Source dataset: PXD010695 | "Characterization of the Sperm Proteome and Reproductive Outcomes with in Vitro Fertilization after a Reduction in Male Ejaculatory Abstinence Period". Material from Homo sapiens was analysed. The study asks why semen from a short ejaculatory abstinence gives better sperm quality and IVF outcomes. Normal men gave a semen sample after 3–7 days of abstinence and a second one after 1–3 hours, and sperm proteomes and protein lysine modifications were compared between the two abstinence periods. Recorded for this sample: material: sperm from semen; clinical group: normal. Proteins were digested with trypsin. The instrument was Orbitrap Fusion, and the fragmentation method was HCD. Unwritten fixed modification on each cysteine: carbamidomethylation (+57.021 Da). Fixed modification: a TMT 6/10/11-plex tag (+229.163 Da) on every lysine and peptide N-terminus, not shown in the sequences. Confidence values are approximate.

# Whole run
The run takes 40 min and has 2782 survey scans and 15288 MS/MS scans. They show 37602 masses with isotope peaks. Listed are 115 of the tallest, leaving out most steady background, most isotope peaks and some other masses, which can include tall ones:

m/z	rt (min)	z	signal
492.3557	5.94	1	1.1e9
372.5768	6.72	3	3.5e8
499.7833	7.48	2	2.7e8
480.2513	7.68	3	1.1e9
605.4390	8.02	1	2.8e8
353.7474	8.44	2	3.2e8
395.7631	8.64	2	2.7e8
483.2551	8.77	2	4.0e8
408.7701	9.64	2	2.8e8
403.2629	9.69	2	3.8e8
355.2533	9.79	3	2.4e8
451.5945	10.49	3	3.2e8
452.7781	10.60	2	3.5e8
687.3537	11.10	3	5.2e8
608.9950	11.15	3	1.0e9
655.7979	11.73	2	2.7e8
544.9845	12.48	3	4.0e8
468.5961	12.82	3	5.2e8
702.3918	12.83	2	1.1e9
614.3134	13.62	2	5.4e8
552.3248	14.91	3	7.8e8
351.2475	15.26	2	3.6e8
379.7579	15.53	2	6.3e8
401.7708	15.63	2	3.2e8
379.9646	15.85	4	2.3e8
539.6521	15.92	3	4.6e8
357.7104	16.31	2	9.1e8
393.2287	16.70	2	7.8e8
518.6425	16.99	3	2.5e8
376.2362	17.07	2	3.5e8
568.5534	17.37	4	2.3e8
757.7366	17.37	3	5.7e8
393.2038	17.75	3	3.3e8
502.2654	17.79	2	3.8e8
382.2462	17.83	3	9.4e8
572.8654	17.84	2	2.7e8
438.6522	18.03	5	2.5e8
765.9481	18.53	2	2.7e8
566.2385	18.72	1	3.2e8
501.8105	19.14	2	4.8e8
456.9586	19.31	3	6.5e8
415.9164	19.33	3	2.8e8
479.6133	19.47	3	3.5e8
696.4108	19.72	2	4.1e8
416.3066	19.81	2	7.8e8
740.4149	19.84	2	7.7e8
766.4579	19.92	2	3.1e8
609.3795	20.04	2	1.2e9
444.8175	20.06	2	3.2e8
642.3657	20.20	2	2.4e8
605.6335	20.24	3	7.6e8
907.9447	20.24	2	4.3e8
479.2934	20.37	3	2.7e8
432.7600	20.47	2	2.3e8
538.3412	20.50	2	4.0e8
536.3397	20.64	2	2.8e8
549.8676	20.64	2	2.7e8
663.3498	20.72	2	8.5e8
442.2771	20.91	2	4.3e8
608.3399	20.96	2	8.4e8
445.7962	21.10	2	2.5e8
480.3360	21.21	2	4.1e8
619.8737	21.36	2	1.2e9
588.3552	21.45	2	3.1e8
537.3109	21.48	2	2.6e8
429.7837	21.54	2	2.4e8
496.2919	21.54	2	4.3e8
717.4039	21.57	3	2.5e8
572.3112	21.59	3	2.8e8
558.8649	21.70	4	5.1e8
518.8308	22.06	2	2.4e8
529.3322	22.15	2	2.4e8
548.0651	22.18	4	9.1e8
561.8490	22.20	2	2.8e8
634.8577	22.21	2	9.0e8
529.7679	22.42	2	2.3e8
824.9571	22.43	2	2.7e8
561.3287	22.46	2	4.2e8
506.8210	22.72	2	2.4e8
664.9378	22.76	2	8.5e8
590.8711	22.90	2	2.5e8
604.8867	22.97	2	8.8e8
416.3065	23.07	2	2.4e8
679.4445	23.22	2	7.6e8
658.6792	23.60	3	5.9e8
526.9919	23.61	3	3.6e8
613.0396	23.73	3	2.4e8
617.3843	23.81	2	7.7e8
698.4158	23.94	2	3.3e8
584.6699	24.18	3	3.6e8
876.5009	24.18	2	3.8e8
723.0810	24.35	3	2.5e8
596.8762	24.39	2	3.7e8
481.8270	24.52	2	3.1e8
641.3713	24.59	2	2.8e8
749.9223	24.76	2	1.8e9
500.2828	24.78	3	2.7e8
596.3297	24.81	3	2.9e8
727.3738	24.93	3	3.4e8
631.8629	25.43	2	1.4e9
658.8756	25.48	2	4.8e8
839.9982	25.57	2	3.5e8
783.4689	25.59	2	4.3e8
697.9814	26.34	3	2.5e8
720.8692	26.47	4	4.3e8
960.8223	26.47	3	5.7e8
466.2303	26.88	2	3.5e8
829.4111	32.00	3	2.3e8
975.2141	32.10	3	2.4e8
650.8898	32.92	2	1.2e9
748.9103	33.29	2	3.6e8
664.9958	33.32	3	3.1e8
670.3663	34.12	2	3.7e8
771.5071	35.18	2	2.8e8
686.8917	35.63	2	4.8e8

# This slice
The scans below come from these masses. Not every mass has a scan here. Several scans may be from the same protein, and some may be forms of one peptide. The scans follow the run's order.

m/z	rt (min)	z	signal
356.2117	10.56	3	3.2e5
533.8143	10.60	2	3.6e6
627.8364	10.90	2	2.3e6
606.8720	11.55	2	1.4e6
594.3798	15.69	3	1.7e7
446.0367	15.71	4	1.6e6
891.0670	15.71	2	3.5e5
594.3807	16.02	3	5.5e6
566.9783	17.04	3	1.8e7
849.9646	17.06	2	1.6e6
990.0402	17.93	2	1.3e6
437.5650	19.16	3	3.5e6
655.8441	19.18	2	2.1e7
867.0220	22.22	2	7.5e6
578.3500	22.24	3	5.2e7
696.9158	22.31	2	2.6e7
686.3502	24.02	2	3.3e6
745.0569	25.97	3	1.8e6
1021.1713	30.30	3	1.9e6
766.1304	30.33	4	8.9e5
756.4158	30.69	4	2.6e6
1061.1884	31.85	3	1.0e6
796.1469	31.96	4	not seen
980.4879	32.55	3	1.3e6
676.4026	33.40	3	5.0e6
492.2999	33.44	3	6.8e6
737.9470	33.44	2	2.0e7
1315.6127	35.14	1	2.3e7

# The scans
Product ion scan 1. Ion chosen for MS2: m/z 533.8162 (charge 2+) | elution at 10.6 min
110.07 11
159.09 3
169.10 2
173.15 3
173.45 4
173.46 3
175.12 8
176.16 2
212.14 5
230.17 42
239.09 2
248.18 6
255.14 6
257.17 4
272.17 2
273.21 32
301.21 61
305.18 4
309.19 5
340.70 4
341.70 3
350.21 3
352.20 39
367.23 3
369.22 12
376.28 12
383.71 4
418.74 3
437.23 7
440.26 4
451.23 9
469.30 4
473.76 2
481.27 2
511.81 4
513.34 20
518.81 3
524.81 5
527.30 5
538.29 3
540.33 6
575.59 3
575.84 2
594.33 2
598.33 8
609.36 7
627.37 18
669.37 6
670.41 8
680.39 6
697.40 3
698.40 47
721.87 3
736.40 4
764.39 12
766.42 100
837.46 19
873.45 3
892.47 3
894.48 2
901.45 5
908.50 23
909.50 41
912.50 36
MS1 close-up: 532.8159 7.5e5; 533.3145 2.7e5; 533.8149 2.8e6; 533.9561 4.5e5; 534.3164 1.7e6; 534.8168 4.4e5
Likeliest peptide: APAASAPPR (99%)
From: Golgi-associated RAB2 interactor protein 5B (GARIN5B, Q8N5Q1)
Peak annotations: 169.10 -> internal-PA; 175.12 -> y1; 230.17 -> whole tag; 255.14 -> y2-NH3; 272.17 -> y2; 273.21 -> a1; 301.21 -> b1; 352.20 -> y3-NH3; 369.22 -> y3; 383.71 -> y8 2+; 440.26 -> y4; 469.30 -> b3; 524.81 -> precursor-H2O 2+; 527.30 -> y5; 540.33 -> b4; 598.33 -> y6; 609.36 -> b5-H2O; 627.37 -> b5; 669.37 -> y7; 670.41 -> a6; 680.39 -> b6-H2O; 698.40 -> b6; 766.42 -> y8

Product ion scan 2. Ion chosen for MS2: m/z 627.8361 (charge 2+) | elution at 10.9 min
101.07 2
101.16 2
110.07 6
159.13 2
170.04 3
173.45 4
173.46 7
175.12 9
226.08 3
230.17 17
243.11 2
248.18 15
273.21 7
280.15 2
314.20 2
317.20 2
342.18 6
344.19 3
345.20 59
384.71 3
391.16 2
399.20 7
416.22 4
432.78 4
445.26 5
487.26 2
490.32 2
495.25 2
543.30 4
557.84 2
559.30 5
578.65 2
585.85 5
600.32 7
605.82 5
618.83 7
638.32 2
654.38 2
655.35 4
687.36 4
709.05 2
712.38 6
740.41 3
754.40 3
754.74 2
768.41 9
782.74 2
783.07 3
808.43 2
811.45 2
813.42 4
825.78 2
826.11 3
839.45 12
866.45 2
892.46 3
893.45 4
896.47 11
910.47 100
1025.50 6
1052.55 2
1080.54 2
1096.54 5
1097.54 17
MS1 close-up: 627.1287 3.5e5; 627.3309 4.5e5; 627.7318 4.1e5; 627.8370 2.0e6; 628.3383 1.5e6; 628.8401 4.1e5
Likeliest peptide: DPTGPAAGPSR (99%)
From: Ferritin, mitochondrial (FTMT, Q8N4E7)
Peak annotations: 175.12 -> y1; 230.17 -> whole tag; 317.20 -> a1; 342.18 -> y3-NH3; 345.20 -> b1; 399.20 -> y4-NH3; 416.22 -> y4; 487.26 -> y5; 495.25 -> internal-PTGPAA; 543.30 -> b3; 600.32 -> b4; 618.83 -> precursor-H2O 2+; 638.32 -> y7-NH3; 655.35 -> y7; 712.38 -> y8; 740.41 -> a6; 768.41 -> b6; 811.45 -> a7; 813.42 -> y9; 839.45 -> b7; 892.46 -> y10-H2O; 893.45 -> y10-NH3; 896.47 -> b8; 910.47 -> y10; 1052.55 -> a10; 1080.54 -> b10

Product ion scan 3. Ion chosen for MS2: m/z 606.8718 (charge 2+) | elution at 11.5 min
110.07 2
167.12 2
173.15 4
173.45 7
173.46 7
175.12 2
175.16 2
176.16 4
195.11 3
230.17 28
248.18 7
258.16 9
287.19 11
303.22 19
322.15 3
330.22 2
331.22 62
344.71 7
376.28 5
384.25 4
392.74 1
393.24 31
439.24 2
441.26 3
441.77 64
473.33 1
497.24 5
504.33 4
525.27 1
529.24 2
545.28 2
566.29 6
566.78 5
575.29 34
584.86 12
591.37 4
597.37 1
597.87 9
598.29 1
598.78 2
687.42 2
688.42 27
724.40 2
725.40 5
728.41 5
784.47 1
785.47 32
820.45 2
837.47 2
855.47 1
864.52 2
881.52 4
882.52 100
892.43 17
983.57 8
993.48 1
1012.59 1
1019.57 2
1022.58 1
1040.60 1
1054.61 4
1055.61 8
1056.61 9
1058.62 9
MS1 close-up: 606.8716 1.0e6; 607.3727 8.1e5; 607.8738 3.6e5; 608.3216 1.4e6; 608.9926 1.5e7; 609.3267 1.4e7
Likeliest peptide: TPPPSQK (99%)
From: Golgi-associated RAB2 interactor protein 5B (GARIN5B, Q8N5Q1)
Peak annotations: 167.12 -> internal-PP-CO; 195.11 -> internal-PP; 230.17 -> whole tag; 303.22 -> a1; 331.22 -> b1; 344.71 -> y4 2+; 376.28 -> y1; 393.24 -> y5 2+; 441.77 -> y6 2+; 504.33 -> y2; 591.37 -> y3; 597.87 -> precursor-H2O 2+; 688.42 -> y4; 785.47 -> y5; 837.47 -> b6; 864.52 -> y6-H2O; 882.52 -> y6

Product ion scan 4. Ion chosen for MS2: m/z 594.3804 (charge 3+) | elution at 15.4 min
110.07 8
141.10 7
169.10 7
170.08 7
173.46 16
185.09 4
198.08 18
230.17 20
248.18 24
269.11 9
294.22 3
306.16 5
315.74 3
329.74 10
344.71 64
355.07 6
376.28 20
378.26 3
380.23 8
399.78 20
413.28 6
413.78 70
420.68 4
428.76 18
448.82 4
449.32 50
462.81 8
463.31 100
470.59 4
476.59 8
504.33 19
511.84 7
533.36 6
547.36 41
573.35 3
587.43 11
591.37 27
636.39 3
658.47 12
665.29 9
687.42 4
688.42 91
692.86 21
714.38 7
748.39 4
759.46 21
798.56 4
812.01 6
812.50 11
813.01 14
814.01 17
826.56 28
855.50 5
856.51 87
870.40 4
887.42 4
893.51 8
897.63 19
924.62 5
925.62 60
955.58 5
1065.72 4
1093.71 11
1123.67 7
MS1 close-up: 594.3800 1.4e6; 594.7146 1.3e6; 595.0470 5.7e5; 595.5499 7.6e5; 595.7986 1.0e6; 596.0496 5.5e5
Likeliest peptide: KAPAVPAPSQK (99%)
From: Golgi-associated RAB2 interactor protein 5B (GARIN5B, Q8N5Q1)
Peak annotations: 141.10 -> internal-AP-CO; 169.10 -> internal-AP; 185.09 -> internal-PS; 230.17 -> whole tag; 294.22 -> b1 2+; 329.74 -> b2 2+; 344.71 -> y4 2+; 376.28 -> y1; 378.26 -> b3 2+; 380.23 -> y5 2+; 413.78 -> b4 2+; 428.76 -> y6 2+; 463.31 -> b5 2+; 504.33 -> y2; 511.84 -> b6 2+; 547.36 -> b7 2+; 573.35 -> y3-H2O; 587.43 -> b1; 591.37 -> y3; 658.47 -> b2; 688.42 -> y4; 759.46 -> y5; 798.56 -> a4; 826.56 -> b4; 856.51 -> y6; 897.63 -> a5; 925.62 -> b5; 955.58 -> y7; 1065.72 -> a7; 1093.71 -> b7; 1123.67 -> y9

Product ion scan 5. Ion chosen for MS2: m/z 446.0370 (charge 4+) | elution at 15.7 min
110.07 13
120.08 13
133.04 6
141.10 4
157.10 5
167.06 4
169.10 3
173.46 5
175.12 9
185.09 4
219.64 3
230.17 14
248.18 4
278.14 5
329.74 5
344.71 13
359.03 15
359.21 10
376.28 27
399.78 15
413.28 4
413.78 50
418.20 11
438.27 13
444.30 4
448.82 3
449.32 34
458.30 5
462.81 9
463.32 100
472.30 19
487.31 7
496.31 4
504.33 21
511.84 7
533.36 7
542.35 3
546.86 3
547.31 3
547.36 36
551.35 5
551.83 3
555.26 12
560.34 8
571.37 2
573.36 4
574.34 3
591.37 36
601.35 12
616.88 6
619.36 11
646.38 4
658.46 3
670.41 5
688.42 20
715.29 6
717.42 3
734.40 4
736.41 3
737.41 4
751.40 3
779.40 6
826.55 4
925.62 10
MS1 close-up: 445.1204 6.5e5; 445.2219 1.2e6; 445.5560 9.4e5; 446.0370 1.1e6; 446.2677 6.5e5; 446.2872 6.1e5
The same neutral mass as scan 4, in a different charge state and at about the same time. Shared peaks include that scan's b5 2+, b6 2+, b7 2+, y1, y2, y3, y4 and y4 2+.
Likeliest peptide: KAPAVPAPSQK (99%)
From: Golgi-associated RAB2 interactor protein 5B (GARIN5B, Q8N5Q1)
Peak annotations: 141.10 -> internal-AP-CO; 157.10 -> internal-PS-CO; 169.10 -> internal-AP; 185.09 -> internal-PS; 230.17 -> whole tag; 329.74 -> b2 2+; 344.71 -> y4 2+; 376.28 -> y1; 413.78 -> b4 2+; 463.32 -> b5 2+; 487.31 -> y2-NH3; 504.33 -> y2; 511.84 -> b6 2+; 547.36 -> b7 2+; 573.36 -> y3-H2O; 574.34 -> y3-NH3; 591.37 -> y3; 658.46 -> b2; 670.41 -> y4-H2O; 688.42 -> y4; 826.55 -> b4; 925.62 -> b5

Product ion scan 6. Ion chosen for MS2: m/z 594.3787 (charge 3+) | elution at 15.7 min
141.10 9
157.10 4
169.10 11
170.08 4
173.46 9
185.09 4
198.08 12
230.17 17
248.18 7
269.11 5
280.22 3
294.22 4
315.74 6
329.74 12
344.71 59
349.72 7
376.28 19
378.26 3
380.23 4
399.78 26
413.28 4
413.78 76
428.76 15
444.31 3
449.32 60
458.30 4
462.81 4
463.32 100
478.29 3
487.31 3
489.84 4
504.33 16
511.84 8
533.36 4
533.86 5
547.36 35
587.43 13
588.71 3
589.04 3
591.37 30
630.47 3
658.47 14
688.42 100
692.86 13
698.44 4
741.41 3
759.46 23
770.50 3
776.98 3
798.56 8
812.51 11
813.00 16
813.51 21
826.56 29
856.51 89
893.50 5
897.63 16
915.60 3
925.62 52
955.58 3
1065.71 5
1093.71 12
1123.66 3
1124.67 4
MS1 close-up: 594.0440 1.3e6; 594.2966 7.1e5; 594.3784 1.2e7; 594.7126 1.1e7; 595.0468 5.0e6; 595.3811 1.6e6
The same neutral mass as scan 5, in a different charge state and at about the same time. Shared peaks include scan 5's b5 2+, b6 2+, b7 2+, y1, y2, y3, y4 and y4 2+.
Likeliest peptide: KAPAVPAPSQK (99%)
From: Golgi-associated RAB2 interactor protein 5B (GARIN5B, Q8N5Q1)
Peak annotations: 141.10 -> internal-AP-CO; 157.10 -> internal-PS-CO; 169.10 -> internal-AP; 185.09 -> internal-PS; 230.17 -> whole tag; 294.22 -> b1 2+; 329.74 -> b2 2+; 344.71 -> y4 2+; 376.28 -> y1; 378.26 -> b3 2+; 380.23 -> y5 2+; 413.78 -> b4 2+; 428.76 -> y6 2+; 463.32 -> b5 2+; 478.29 -> y7 2+; 487.31 -> y2-NH3; 504.33 -> y2; 511.84 -> b6 2+; 547.36 -> b7 2+; 587.43 -> b1; 591.37 -> y3; 630.47 -> a2; 658.47 -> b2; 688.42 -> y4; 759.46 -> y5; 798.56 -> a4; 826.56 -> b4; 856.51 -> y6; 897.63 -> a5; 925.62 -> b5; 955.58 -> y7; 1065.71 -> a7; 1093.71 -> b7; 1123.66 -> y9; 1124.67 -> y9 isotope

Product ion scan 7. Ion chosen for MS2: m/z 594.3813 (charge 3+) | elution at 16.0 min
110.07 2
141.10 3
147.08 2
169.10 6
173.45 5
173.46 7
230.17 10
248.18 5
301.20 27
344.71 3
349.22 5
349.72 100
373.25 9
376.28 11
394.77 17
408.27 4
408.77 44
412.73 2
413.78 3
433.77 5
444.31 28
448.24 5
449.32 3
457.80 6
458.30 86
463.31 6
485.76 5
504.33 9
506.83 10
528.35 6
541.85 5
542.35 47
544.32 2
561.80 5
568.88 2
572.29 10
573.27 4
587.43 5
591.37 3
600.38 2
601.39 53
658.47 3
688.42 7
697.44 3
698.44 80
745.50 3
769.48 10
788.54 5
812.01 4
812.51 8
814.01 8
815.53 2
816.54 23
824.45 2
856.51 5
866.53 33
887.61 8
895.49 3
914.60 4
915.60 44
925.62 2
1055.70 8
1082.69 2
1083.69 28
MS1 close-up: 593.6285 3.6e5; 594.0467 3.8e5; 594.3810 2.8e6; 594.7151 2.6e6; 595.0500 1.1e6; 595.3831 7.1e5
Likeliest peptide: KASAVPAPPQK (99%)
From: Golgi-associated RAB2 interactor protein 5B (GARIN5B, Q8N5Q1)
Peak annotations: 141.10 -> internal-PA-CO; 169.10 -> internal-PA; 230.17 -> whole tag; 301.20 -> y3 2+; 349.72 -> y4 2+; 373.25 -> b3 2+; 376.28 -> y1; 408.77 -> b4 2+; 433.77 -> y6 2+; 458.30 -> b5 2+; 504.33 -> y2; 506.83 -> b6 2+; 542.35 -> b7 2+; 587.43 -> b1; 601.39 -> y3; 658.47 -> b2; 698.44 -> y4; 745.50 -> b3; 769.48 -> y5; 788.54 -> a4; 816.54 -> b4; 866.53 -> y6; 887.61 -> a5; 915.60 -> b5; 1055.70 -> a7; 1083.69 -> b7

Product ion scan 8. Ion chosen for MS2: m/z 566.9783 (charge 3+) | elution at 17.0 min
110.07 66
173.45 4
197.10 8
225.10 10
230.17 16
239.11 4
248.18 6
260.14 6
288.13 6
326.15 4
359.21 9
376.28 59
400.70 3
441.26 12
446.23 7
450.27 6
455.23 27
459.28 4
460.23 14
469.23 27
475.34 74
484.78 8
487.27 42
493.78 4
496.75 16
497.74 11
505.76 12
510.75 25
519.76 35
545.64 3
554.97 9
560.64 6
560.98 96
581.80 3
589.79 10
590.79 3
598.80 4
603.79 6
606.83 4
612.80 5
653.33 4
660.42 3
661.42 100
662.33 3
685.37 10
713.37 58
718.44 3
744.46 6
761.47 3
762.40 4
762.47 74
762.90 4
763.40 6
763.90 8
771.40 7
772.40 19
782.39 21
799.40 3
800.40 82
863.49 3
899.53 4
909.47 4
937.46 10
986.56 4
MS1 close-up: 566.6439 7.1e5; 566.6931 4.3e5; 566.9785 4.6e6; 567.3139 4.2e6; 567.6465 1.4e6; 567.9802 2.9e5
Likeliest peptide: EQPESHTWVK (99%)
From: Golgi-associated RAB2 interactor protein 5B (GARIN5B, Q8N5Q1)
Peak annotations: 110.07 -> imm H; 197.10 -> internal-SH-CO; 225.10 -> internal-SH; 230.17 -> whole tag; 239.11 -> internal-HT; 260.14 -> internal-TW-CO; 288.13 -> internal-TW; 326.15 -> internal-SHT; 359.21 -> b1; 376.28 -> y1; 441.26 -> y5-H2O 2+; 450.27 -> y5 2+; 459.28 -> a2; 460.23 -> b6-H2O 2+; 469.23 -> b6 2+; 475.34 -> y2; 484.78 -> y6-H2O 2+; 487.27 -> b2; 493.78 -> y6 2+; 510.75 -> b7-H2O 2+; 519.76 -> b7 2+; 560.98 -> precursor-H2O 3+; 603.79 -> b8-H2O 2+; 606.83 -> y8 2+; 612.80 -> b8 2+; 661.42 -> y3; 662.33 -> b9 2+; 685.37 -> a4; 713.37 -> b4; 744.46 -> y4-H2O; 762.47 -> y4; 772.40 -> a5; 782.39 -> b5-H2O; 800.40 -> b5; 899.53 -> y5; 909.47 -> a6; 937.46 -> b6; 986.56 -> y6

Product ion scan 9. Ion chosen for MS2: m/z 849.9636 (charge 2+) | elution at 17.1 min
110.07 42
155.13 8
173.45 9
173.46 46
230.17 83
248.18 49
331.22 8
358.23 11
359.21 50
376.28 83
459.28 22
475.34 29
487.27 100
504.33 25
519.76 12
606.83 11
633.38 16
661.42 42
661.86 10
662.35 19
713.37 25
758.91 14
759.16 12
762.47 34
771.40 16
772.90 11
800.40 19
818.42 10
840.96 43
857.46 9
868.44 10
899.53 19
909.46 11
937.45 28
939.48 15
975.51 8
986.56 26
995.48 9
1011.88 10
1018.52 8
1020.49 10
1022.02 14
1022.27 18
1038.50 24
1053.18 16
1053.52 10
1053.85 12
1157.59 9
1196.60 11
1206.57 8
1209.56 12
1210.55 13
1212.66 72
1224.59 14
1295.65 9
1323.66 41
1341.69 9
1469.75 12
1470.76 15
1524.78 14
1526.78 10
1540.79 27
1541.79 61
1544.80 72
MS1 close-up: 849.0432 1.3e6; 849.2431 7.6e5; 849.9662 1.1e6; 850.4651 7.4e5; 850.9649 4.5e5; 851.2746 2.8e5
The same neutral mass as scan 8, at another charge and at about the same time. The peaks in common include scan 8's b7 2+, y1, y2, y3, y4, y5, y6 and y8 2+.
Likeliest peptide: EQPESHTWVK (99%)
From: Golgi-associated RAB2 interactor protein 5B (GARIN5B, Q8N5Q1)
Peak annotations: 110.07 -> imm H; 230.17 -> whole tag; 331.22 -> a1; 359.21 -> b1; 376.28 -> y1; 459.28 -> a2; 475.34 -> y2; 487.27 -> b2; 519.76 -> b7 2+; 606.83 -> y8 2+; 661.42 -> y3; 661.86 -> y9-H2O 2+; 662.35 -> y9-NH3 2+; 713.37 -> b4; 762.47 -> y4; 800.40 -> b5; 840.96 -> precursor-H2O 2+; 899.53 -> y5; 909.46 -> a6; 937.45 -> b6; 986.56 -> y6; 1020.49 -> b7-H2O; 1038.50 -> b7; 1206.57 -> b8-H2O; 1212.66 -> y8; 1224.59 -> b8; 1323.66 -> b9

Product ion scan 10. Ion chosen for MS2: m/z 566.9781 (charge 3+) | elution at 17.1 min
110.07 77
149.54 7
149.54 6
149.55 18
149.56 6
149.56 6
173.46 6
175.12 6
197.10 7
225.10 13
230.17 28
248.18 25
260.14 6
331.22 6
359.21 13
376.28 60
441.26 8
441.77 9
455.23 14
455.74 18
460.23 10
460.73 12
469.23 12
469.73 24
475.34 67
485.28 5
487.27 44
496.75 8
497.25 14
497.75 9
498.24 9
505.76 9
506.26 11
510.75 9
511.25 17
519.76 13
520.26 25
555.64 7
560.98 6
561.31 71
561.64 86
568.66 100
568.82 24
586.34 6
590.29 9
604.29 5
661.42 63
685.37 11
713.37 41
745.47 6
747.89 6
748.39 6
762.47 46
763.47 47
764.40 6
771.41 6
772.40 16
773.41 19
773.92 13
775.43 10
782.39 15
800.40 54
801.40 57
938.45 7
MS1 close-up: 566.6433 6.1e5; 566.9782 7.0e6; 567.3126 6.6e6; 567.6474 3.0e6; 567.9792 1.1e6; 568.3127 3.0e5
Same neutral mass as scan 9, at another charge and at about the same time. Shared peaks include that scan's b2, b4, b5, b7 2+, y1, y2, y3 and y4.
Likeliest peptide: EQPESHTWVK (99%)
From: Golgi-associated RAB2 interactor protein 5B (GARIN5B, Q8N5Q1)
Peak annotations: 110.07 -> imm H; 197.10 -> internal-SH-CO; 225.10 -> internal-SH; 230.17 -> whole tag; 331.22 -> y3 2+; 359.21 -> b1; 376.28 -> y1; 441.26 -> y5-H2O 2+; 460.23 -> b6-H2O 2+; 469.23 -> b6 2+; 475.34 -> y2; 487.27 -> b2; 510.75 -> b7-H2O 2+; 519.76 -> b7 2+; 560.98 -> precursor-H2O 3+; 661.42 -> y3; 685.37 -> a4; 713.37 -> b4; 762.47 -> y4; 772.40 -> a5; 782.39 -> b5-H2O; 800.40 -> b5

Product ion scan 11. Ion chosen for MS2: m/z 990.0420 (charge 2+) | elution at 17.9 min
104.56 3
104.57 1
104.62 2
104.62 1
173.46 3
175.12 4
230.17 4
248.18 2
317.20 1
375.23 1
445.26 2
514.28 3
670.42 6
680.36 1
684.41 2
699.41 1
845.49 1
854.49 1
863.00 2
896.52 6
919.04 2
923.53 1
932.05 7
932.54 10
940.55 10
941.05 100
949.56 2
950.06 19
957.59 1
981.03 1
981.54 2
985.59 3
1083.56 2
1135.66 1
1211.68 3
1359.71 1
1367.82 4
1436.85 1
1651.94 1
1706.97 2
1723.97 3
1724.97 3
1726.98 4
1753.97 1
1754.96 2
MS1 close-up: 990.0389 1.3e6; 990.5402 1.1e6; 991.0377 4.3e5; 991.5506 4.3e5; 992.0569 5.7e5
Likeliest peptide: SQS[Phospho]GGKPEPVVTVR (99%)
From: Golgi-associated RAB2 interactor protein 5B (GARIN5B, Q8N5Q1)
Peak annotations: 175.12 -> y1; 230.17 -> whole tag; 317.20 -> b1; 375.23 -> y3; 445.26 -> b2; 514.28 -> b3-H3PO4; 670.42 -> y6; 684.41 -> y11 2+; 896.52 -> y8; 941.05 -> precursor-H3PO4 2+; 981.03 -> precursor-H2O 2+; 981.54 -> precursor-H2O 2+ isotope; 985.59 -> b6-H3PO4; 1083.56 -> b6; 1211.68 -> b8-H3PO4; 1367.82 -> y11; 1436.85 -> y12-H3PO4; 1706.97 -> b13-H3PO4

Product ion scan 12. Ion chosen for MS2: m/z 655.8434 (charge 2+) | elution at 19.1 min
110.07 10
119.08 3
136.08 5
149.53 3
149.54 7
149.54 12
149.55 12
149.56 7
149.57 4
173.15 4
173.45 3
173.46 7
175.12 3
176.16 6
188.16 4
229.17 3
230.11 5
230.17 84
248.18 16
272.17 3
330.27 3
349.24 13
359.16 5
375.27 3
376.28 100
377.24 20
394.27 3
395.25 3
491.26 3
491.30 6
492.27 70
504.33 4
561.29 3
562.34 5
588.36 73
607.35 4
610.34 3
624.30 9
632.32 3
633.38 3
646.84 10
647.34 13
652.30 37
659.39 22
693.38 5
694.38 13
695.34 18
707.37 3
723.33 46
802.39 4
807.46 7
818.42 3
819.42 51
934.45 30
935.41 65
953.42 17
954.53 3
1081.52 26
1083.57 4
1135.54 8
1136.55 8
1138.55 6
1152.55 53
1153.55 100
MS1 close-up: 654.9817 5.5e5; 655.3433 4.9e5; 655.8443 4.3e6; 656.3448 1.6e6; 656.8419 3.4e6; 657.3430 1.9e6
Likeliest peptide: FDCAPDK (99%)
From: Lysosomal alpha-glucosidase (GAA, P10253)
Peak annotations: 230.17 -> whole tag; 349.24 -> a1; 376.28 -> y1; 377.24 -> b1; 491.30 -> y2; 492.27 -> b2; 588.36 -> y3; 624.30 -> a3; 646.84 -> precursor-H2O 2+; 647.34 -> precursor-NH3 2+; 652.30 -> b3; 659.39 -> y4; 695.34 -> a4; 723.33 -> b4; 802.39 -> y5-NH3; 819.42 -> y5; 934.45 -> y6; 935.41 -> b6

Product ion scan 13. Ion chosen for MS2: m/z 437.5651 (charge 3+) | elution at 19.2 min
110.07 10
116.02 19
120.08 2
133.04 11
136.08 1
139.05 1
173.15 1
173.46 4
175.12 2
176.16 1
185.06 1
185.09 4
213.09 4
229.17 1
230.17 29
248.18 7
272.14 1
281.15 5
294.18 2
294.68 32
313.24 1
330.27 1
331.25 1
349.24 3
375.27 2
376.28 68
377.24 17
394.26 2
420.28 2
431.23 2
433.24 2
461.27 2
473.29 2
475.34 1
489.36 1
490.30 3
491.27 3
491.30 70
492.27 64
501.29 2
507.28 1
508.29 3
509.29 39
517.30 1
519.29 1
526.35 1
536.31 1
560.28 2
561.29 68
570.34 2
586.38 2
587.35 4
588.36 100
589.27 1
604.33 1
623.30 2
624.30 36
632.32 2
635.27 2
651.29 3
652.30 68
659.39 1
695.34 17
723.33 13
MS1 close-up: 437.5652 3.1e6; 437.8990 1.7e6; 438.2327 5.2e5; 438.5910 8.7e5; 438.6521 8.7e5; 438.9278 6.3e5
The same neutral mass as scan 12, at another charge and at about the same time. Shared peaks include scan 12's b1, b2, b3, b4, y1, y2, y3 and y4.
Likeliest peptide: FDCAPDK (99%)
From: Lysosomal alpha-glucosidase (GAA, P10253)
Peak annotations: 120.08 -> imm F; 133.04 -> imm C(cam); 185.09 -> internal-PD-CO; 213.09 -> internal-PD; 230.17 -> whole tag; 294.68 -> y3 2+; 349.24 -> a1; 376.28 -> y1; 377.24 -> b1; 473.29 -> y2-H2O; 491.30 -> y2; 492.27 -> b2; 570.34 -> y3-H2O; 588.36 -> y3; 624.30 -> a3; 652.30 -> b3; 659.39 -> y4; 695.34 -> a4; 723.33 -> b4

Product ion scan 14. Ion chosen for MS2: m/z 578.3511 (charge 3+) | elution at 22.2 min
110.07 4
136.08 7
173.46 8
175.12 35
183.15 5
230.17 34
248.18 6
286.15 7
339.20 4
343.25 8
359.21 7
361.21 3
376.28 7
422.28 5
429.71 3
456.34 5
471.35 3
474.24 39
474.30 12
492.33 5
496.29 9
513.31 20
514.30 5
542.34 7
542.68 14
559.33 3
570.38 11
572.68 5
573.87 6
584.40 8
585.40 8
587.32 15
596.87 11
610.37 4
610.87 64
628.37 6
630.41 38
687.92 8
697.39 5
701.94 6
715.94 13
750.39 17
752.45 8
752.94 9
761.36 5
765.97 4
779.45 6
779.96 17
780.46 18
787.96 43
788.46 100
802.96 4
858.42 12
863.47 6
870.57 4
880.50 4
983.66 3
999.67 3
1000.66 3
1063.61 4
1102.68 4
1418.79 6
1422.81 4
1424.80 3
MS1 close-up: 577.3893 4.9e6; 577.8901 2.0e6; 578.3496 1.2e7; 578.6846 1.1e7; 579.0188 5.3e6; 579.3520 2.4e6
Likeliest peptide: EDLYLKPIQR (99%)
From: Elongation factor 2 (EEF2, P13639)
Peak annotations: 136.08 -> imm Y; 175.12 -> y1; 230.17 -> whole tag; 286.15 -> y2-NH3; 339.20 -> internal-PIQ; 359.21 -> b1; 471.35 -> internal-LK; 474.24 -> b2; 492.33 -> y6 2+; 496.29 -> y4-NH3; 513.31 -> y4; 559.33 -> a3; 572.68 -> precursor-NH3 3+; 573.87 -> y7 2+; 587.32 -> b3; 610.87 -> b6 2+; 630.41 -> y8 2+; 687.92 -> y9 2+; 715.94 -> b8 2+; 750.39 -> b4; 779.96 -> b9 2+; 780.46 -> b9 2+ isotope; 863.47 -> b5; 870.57 -> y5; 983.66 -> y6

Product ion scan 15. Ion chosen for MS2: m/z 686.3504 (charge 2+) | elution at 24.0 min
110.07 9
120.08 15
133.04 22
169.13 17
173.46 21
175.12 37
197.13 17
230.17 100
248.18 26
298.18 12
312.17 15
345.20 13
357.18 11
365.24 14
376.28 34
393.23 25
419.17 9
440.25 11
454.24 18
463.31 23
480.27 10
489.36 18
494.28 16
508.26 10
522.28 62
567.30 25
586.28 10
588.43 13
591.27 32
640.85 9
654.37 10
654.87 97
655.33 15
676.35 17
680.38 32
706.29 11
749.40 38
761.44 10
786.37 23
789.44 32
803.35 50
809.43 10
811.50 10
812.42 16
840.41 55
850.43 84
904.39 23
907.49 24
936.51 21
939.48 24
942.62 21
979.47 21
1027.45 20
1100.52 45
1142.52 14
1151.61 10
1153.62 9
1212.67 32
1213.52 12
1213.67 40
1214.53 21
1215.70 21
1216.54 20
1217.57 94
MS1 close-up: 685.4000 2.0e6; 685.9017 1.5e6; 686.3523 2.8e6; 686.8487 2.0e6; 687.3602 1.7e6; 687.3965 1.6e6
Likeliest peptide: YEPGIFCTR (99%)
From: GLIPR1-like protein 2 (GLIPR1L2, Q4G1C9)
Peak annotations: 120.08 -> imm F; 133.04 -> imm C(cam); 175.12 -> y1; 230.17 -> whole tag; 365.24 -> a1; 393.23 -> b1; 419.17 -> y3-NH3; 494.28 -> a2; 522.28 -> b2; 676.35 -> b4; 761.44 -> a5; 789.44 -> b5; 850.43 -> y7; 936.51 -> b6; 979.47 -> y8

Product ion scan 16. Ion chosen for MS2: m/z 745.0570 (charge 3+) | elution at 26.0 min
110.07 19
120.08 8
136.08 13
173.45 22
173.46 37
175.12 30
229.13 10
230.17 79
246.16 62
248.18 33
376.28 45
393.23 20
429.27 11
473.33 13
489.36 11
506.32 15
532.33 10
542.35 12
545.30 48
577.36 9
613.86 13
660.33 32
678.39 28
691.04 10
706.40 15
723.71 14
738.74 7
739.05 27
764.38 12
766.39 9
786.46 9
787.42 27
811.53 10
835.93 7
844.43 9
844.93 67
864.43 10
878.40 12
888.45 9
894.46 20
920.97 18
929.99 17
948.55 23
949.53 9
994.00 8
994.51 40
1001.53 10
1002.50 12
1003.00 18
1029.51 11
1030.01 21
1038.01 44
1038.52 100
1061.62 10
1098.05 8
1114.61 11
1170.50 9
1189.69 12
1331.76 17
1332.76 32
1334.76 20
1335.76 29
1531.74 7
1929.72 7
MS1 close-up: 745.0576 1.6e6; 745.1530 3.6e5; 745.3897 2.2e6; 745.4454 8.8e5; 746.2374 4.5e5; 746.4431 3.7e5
Likeliest peptide: YLAEKYEW[Dioxidation]DVAEAR (90%)
From: Elongation factor 2 (EEF2, P13639)
Peak annotations: 136.08 -> imm Y; 175.12 -> y1; 229.13 -> y2-NH3; 230.17 -> whole tag; 246.16 -> y2; 393.23 -> b1; 506.32 -> b2; 532.33 -> b5 2+; 545.30 -> y5; 577.36 -> b3; 613.86 -> b6 2+; 660.33 -> y6; 678.39 -> b7 2+; 706.40 -> b4; 739.05 -> precursor-H2O 3+; 764.38 -> y10 2+; 787.42 -> b8 2+; 835.93 -> b9-H2O 2+; 844.93 -> b9 2+; 864.43 -> y12 2+; 878.40 -> y7; 894.46 -> b10 2+; 920.97 -> y13 2+; 929.99 -> b11 2+; 994.51 -> b12 2+; 1170.50 -> y9

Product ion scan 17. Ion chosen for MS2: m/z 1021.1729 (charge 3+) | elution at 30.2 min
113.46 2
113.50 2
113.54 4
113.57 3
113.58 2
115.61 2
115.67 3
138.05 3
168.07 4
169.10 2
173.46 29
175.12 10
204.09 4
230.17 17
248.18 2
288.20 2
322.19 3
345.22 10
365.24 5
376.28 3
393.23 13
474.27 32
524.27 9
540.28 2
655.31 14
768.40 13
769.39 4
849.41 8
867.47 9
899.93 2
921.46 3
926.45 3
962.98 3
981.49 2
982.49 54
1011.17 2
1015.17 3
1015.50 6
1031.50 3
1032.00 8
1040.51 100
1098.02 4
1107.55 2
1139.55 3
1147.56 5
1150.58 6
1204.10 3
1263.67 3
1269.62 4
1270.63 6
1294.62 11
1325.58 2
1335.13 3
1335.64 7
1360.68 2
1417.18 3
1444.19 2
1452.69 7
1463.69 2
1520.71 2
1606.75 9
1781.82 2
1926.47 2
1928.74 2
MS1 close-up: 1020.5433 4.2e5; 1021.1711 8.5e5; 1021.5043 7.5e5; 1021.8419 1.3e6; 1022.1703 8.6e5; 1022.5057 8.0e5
Likeliest peptide: YMMIVDPAISSSGPAGSYRPYDEGLR (99%)
From: Lysosomal alpha-glucosidase (GAA, P10253)
Peak annotations: 169.10 -> internal-PA; 175.12 -> y1; 230.17 -> whole tag; 288.20 -> y2; 345.22 -> y3; 365.24 -> a1; 393.23 -> b1; 474.27 -> y4; 524.27 -> b2; 655.31 -> b3; 768.40 -> b4; 849.41 -> y7; 867.47 -> b5; 899.93 -> y17 2+; 982.49 -> b6; 1015.17 -> precursor-H2O 3+; 1015.50 -> precursor-NH3 3+; 1031.50 -> y20-H2O 2+; 1032.00 -> y20-NH3 2+; 1040.51 -> y20 2+; 1098.02 -> y21 2+; 1147.56 -> y22 2+; 1150.58 -> b8; 1204.10 -> y23 2+; 1263.67 -> b9; 1269.62 -> y24 2+; 1294.62 -> b22 2+; 1335.13 -> y25 2+; 1335.64 -> y25 2+ isotope; 1444.19 -> b25 2+; 1463.69 -> y13-NH3; 1520.71 -> y14-NH3; 1781.82 -> y17-NH3

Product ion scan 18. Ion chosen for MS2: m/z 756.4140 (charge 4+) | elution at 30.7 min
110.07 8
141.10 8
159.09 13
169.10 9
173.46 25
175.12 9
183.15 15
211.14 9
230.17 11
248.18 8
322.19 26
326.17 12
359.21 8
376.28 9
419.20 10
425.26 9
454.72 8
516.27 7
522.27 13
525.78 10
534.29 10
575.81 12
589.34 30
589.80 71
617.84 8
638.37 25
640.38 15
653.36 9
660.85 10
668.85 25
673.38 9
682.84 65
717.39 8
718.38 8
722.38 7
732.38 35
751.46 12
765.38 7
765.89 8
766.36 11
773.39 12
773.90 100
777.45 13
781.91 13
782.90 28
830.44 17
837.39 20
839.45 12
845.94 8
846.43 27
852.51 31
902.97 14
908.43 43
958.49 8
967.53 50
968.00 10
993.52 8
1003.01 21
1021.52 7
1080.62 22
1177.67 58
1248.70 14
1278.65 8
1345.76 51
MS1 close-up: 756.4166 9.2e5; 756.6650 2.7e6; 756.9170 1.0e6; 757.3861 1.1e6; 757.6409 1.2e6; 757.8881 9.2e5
Likeliest peptide: EPAIHSEGQWVTLPAPLDTINVHLR (99%)
From: Lysosomal alpha-glucosidase (GAA, P10253)
Peak annotations: 110.07 -> imm H; 141.10 -> internal-PA-CO; 159.09 -> imm W; 169.10 -> internal-PA; 175.12 -> y1; 183.15 -> internal-LP-CO; 211.14 -> internal-LP; 230.17 -> whole tag; 322.19 -> internal-AIH; 326.17 -> internal-PLD; 359.21 -> b1; 425.26 -> y3; 525.78 -> b8 2+; 589.34 -> y10 2+; 589.80 -> b9 2+; 638.37 -> y5; 640.38 -> b4; 673.38 -> y12 2+; 682.84 -> b10 2+; 732.38 -> b11 2+; 751.46 -> y6; 773.90 -> b12-H2O 2+; 777.45 -> b5; 782.90 -> b12 2+; 830.44 -> b13-H2O 2+; 839.45 -> b13 2+; 852.51 -> y7; 967.53 -> y8; 993.52 -> b7; 1080.62 -> y9; 1177.67 -> y10; 1248.70 -> y11; 1345.76 -> y12

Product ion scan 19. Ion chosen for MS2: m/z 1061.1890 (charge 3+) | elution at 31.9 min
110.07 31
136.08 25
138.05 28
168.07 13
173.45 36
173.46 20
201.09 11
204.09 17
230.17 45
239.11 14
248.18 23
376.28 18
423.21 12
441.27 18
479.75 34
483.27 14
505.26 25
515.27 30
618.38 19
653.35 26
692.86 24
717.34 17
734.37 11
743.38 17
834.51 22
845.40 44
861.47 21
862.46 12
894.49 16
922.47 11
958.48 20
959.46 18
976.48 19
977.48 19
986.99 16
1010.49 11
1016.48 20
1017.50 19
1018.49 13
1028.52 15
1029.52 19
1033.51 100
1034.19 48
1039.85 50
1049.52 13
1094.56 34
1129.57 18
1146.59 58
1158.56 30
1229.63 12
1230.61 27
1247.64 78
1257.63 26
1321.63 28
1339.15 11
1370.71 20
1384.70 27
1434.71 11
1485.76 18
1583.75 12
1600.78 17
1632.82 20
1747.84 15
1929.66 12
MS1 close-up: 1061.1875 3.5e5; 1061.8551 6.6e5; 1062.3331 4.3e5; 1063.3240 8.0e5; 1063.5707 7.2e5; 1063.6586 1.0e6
Likeliest peptide: M[Oxidation]GAPDAGLAEYLFDTHTLGNEN[Deamidated]KQN (55%); or M[Oxidation]GAPDAGLAEYLFDTHTLGN[Deamidated]ENKQN (40%)
The fragments leave the site open.
From: Ferritin, mitochondrial (FTMT, Q8N4E7)
Peak annotations under the best match: 110.07 -> imm H; 136.08 -> imm Y; 201.09 -> internal-AE; 230.17 -> whole tag; 239.11 -> internal-TH; 441.27 -> b3-CH4SO; 479.75 -> y6-H2O 2+; 505.26 -> b3; 618.38 -> y3; 653.35 -> b5-CH4SO; 692.86 -> y10 2+; 717.34 -> b5; 734.37 -> y11-H2O 2+; 743.38 -> y11 2+; 845.40 -> b7; 862.46 -> y5; 894.49 -> b8-CH4SO; 922.47 -> y14-NH3 2+; 958.48 -> b8; 959.46 -> y6-NH3; 976.48 -> y6; 977.48 -> y6 isotope; 1016.48 -> y7-NH3; 1018.49 -> b17 2+; 1029.52 -> b9; 1033.51 -> y7; 1039.85 -> precursor-CH4SO 3+; 1094.56 -> b10-CH4SO; 1129.57 -> y8-NH3; 1146.59 -> y8; 1158.56 -> b10; 1229.63 -> y9-H2O; 1230.61 -> y9-NH3; 1247.64 -> y9; 1257.63 -> b11-CH4SO; 1321.63 -> b11; 1339.15 -> y22 2+; 1370.71 -> b12-CH4SO; 1384.70 -> y10; 1434.71 -> b12; 1485.76 -> y11; 1583.75 -> y12-NH3; 1600.78 -> y12; 1632.82 -> b14-CH4SO; 1747.84 -> y13

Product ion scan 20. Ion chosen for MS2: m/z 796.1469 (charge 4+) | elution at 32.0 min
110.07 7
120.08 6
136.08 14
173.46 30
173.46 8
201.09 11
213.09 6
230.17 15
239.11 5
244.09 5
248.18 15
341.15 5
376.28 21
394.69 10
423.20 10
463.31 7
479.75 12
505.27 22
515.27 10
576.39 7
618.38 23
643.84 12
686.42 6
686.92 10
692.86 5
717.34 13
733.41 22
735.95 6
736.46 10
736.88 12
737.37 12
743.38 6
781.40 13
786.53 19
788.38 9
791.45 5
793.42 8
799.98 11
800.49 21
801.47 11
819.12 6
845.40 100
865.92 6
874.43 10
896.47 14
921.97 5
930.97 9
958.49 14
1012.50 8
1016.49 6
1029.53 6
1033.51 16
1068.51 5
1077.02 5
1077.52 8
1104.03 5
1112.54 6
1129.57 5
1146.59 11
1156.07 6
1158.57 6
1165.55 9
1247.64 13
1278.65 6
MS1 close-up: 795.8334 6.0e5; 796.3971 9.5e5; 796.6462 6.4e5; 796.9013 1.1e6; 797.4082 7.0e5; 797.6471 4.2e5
Likeliest peptide: M[Oxidation]GAPDAGLAEYLFDTHTLGNEN[Deamidated]KQN (90%)
From: Ferritin, mitochondrial (FTMT, Q8N4E7)
Peak annotations: 110.07 -> imm H; 120.08 -> imm F; 136.08 -> imm Y; 201.09 -> internal-AE; 213.09 -> internal-PD; 230.17 -> whole tag; 239.11 -> internal-TH; 244.09 -> y2-NH3; 341.15 -> internal-GAPD; 479.75 -> y6-H2O 2+; 505.27 -> b3; 618.38 -> y3; 692.86 -> y10 2+; 717.34 -> b5; 733.41 -> y4; 743.38 -> y11 2+; 781.40 -> b7-CH4SO; 788.38 -> b6; 845.40 -> b7; 865.92 -> y13-NH3 2+; 874.43 -> y13 2+; 921.97 -> y14-H2O 2+; 930.97 -> y14 2+; 958.49 -> b8; 1012.50 -> y15 2+; 1016.49 -> y7-NH3; 1029.53 -> b9; 1033.51 -> y7; 1068.51 -> y16-NH3 2+; 1077.02 -> y16 2+; 1077.52 -> y16 2+ isotope; 1104.03 -> y17-NH3 2+; 1112.54 -> y17 2+; 1129.57 -> y8-NH3; 1146.59 -> y8; 1158.57 -> b10; 1247.64 -> y9

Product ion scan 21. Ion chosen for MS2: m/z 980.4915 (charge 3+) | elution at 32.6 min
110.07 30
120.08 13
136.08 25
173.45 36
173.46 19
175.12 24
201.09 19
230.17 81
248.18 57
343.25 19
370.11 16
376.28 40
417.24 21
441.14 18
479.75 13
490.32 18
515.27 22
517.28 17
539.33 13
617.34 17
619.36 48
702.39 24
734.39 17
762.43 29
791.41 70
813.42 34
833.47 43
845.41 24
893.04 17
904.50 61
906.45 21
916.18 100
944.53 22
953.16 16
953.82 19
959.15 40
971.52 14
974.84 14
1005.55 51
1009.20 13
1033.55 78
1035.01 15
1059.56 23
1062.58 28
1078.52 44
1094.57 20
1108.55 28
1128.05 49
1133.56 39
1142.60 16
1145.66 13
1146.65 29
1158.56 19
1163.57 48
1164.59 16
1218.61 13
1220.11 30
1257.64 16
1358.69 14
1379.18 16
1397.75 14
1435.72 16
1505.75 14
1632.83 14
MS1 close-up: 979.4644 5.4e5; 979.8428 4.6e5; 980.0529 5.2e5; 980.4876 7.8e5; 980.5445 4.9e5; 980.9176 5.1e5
Against scan 20, this peptide measures about 242.11 Da lighter. Recurring here: that scan's b7 and b10. Moved by the same mass: scan 20's y3 to 376.28 (y1 here), y7 to 791.41 (y5 here), y8 to 904.50 (y6 here), y9 to 1005.55 (y7 here).
Likeliest peptide: M[Oxidation]GAPDAGLAEYLFDTHTLGN[Deamidated]ENK (98%)
From: Ferritin, mitochondrial (FTMT, Q8N4E7)
Peak annotations: 110.07 -> imm H; 120.08 -> imm F; 136.08 -> imm Y; 230.17 -> whole tag; 376.28 -> y1; 490.32 -> y2; 619.36 -> y3; 734.39 -> y4; 791.41 -> y5; 845.41 -> b7; 904.50 -> y6; 959.15 -> precursor-CH4SO 3+; 1005.55 -> y7; 1094.57 -> b10-CH4SO; 1142.60 -> y8; 1158.56 -> b10; 1257.64 -> b11-CH4SO; 1358.69 -> y10; 1505.75 -> y11

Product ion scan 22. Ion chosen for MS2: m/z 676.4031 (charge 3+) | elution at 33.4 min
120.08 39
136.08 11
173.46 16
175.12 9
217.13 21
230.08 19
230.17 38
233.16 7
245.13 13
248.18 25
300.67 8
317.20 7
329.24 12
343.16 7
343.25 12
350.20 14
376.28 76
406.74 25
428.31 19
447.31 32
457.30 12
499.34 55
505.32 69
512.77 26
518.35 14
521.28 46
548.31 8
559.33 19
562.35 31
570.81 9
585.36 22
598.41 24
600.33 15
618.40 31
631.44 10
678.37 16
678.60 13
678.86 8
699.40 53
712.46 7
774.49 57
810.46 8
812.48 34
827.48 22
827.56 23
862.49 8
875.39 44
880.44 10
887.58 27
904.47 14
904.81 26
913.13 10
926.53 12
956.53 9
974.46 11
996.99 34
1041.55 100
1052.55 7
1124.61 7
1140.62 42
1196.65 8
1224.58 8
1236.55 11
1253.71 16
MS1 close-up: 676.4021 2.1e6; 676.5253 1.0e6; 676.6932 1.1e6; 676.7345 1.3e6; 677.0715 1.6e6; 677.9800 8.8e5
Likeliest peptide: LNQNLNDVLVGLEK (99%)
From: Myc box-dependent-interacting protein 1 (BIN1, O00499)
Peak annotations: 230.17 -> whole tag; 343.16 -> internal-LND; 343.25 -> b1; 376.28 -> y1; 457.30 -> b2; 505.32 -> y2; 585.36 -> b3; 618.40 -> y3; 699.40 -> b4; 774.49 -> y5; 812.48 -> b5; 887.58 -> y6; 926.53 -> b6; 1041.55 -> b7; 1140.62 -> b8; 1253.71 -> b9

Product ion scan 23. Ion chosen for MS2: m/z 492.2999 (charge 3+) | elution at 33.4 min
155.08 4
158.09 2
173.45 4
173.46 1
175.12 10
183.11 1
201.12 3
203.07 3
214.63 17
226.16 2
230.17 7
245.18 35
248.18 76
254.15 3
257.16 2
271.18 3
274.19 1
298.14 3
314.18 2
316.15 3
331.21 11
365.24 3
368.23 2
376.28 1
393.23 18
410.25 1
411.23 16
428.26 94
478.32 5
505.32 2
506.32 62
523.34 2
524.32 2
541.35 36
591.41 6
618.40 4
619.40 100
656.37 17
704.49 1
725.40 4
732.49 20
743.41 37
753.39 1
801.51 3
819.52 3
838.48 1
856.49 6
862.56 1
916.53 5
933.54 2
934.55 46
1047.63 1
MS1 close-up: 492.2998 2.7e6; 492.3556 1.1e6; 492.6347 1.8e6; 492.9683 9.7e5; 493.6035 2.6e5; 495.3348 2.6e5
Likeliest peptide: YLLLSDLPGVR (99%)
From: ATP synthase subunit s, mitochondrial (DMAC2L, Q99766)
Peak annotations: 155.08 -> internal-PG; 158.09 -> y1-NH3; 175.12 -> y1; 183.11 -> internal-LS-H2O; 201.12 -> internal-LS; 203.07 -> internal-SD; 214.63 -> y4 2+; 230.17 -> whole tag; 254.15 -> internal-PGV; 257.16 -> y2-NH3; 271.18 -> y5 2+; 274.19 -> y2; 298.14 -> internal-LSD-H2O; 314.18 -> y3-NH3; 316.15 -> internal-LSD; 331.21 -> y3; 365.24 -> a1; 393.23 -> b1; 410.25 -> y4-H2O; 411.23 -> y4-NH3; 428.26 -> y4; 478.32 -> a2; 506.32 -> b2; 524.32 -> y5-NH3; 541.35 -> y5; 591.41 -> a3; 619.40 -> b3; 656.37 -> y6; 704.49 -> a4; 725.40 -> y7-H2O; 732.49 -> b4; 743.41 -> y7; 801.51 -> b5-H2O; 819.52 -> b5; 838.48 -> y8-H2O; 856.49 -> y8; 916.53 -> b6-H2O; 934.55 -> b6; 1047.63 -> b7

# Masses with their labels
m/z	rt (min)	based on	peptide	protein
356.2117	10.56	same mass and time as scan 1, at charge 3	APAASAPPR	GARIN5B
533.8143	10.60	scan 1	APAASAPPR	GARIN5B
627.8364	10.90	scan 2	DPTGPAAGPSR	FTMT
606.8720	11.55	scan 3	TPPPSQK	GARIN5B
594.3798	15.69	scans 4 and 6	KAPAVPAPSQK	GARIN5B
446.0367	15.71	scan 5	KAPAVPAPSQK	GARIN5B
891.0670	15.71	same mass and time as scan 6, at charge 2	KAPAVPAPSQK	GARIN5B
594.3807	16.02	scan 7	KASAVPAPPQK	GARIN5B
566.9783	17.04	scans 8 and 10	EQPESHTWVK	GARIN5B
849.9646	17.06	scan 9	EQPESHTWVK	GARIN5B
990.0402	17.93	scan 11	SQS[Phospho]GGKPEPVVTVR	GARIN5B
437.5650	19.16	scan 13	FDCAPDK	GAA
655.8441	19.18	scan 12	FDCAPDK	GAA
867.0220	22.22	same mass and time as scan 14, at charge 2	EDLYLKPIQR	EEF2
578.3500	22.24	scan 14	EDLYLKPIQR	EEF2
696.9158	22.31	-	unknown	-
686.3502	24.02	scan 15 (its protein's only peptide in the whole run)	YEPGIFCTR	GLIPR1L2 (rests on one peptide)
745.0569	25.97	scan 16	YLAEKYEW[Dioxidation]DVAEAR	EEF2
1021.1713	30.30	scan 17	YMMIVDPAISSSGPAGSYRPYDEGLR	GAA
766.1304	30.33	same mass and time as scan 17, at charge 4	YMMIVDPAISSSGPAGSYRPYDEGLR	GAA
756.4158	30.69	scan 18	EPAIHSEGQWVTLPAPLDTINVHLR	GAA
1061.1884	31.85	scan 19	M[Oxidation]GAPDAGLAEYLFDTHTLGNEN[Deamidated]KQN (site uncertain)	FTMT
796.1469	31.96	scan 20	M[Oxidation]GAPDAGLAEYLFDTHTLGNEN[Deamidated]KQN	FTMT
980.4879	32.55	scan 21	M[Oxidation]GAPDAGLAEYLFDTHTLGN[Deamidated]ENK	FTMT
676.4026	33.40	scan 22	LNQNLNDVLVGLEK	BIN1
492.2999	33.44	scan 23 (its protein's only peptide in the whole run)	YLLLSDLPGVR	DMAC2L (rests on one peptide)
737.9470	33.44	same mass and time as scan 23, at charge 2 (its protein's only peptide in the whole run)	YLLLSDLPGVR	DMAC2L (rests on one peptide)
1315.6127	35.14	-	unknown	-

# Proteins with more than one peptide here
- Scans 1, 3, 4, 5, 6, 7, 8, 9, 10 and 11: 6 peptides of Golgi-associated RAB2 interactor protein 5B (GARIN5B, Q8N5Q1). These scans cover residues 442-461, 491-508, 580-593 and 757-766 of its 922 residues.
- Scans 2, 19, 20 and 21: 3 peptides of Ferritin, mitochondrial (FTMT, Q8N4E7). These scans cover residues 57-67 and 218-242 of its 242 residues.
- Scans 12, 13, 17 and 18: 3 peptides of Lysosomal alpha-glucosidase (GAA, P10253). These scans cover residues 90-96, 438-463 and 795-819 of its 952 residues.
- Scans 14 and 16: 2 peptides of Elongation factor 2 (EEF2, P13639). These scans cover residues 440-449 and 634-647 of its 858 residues.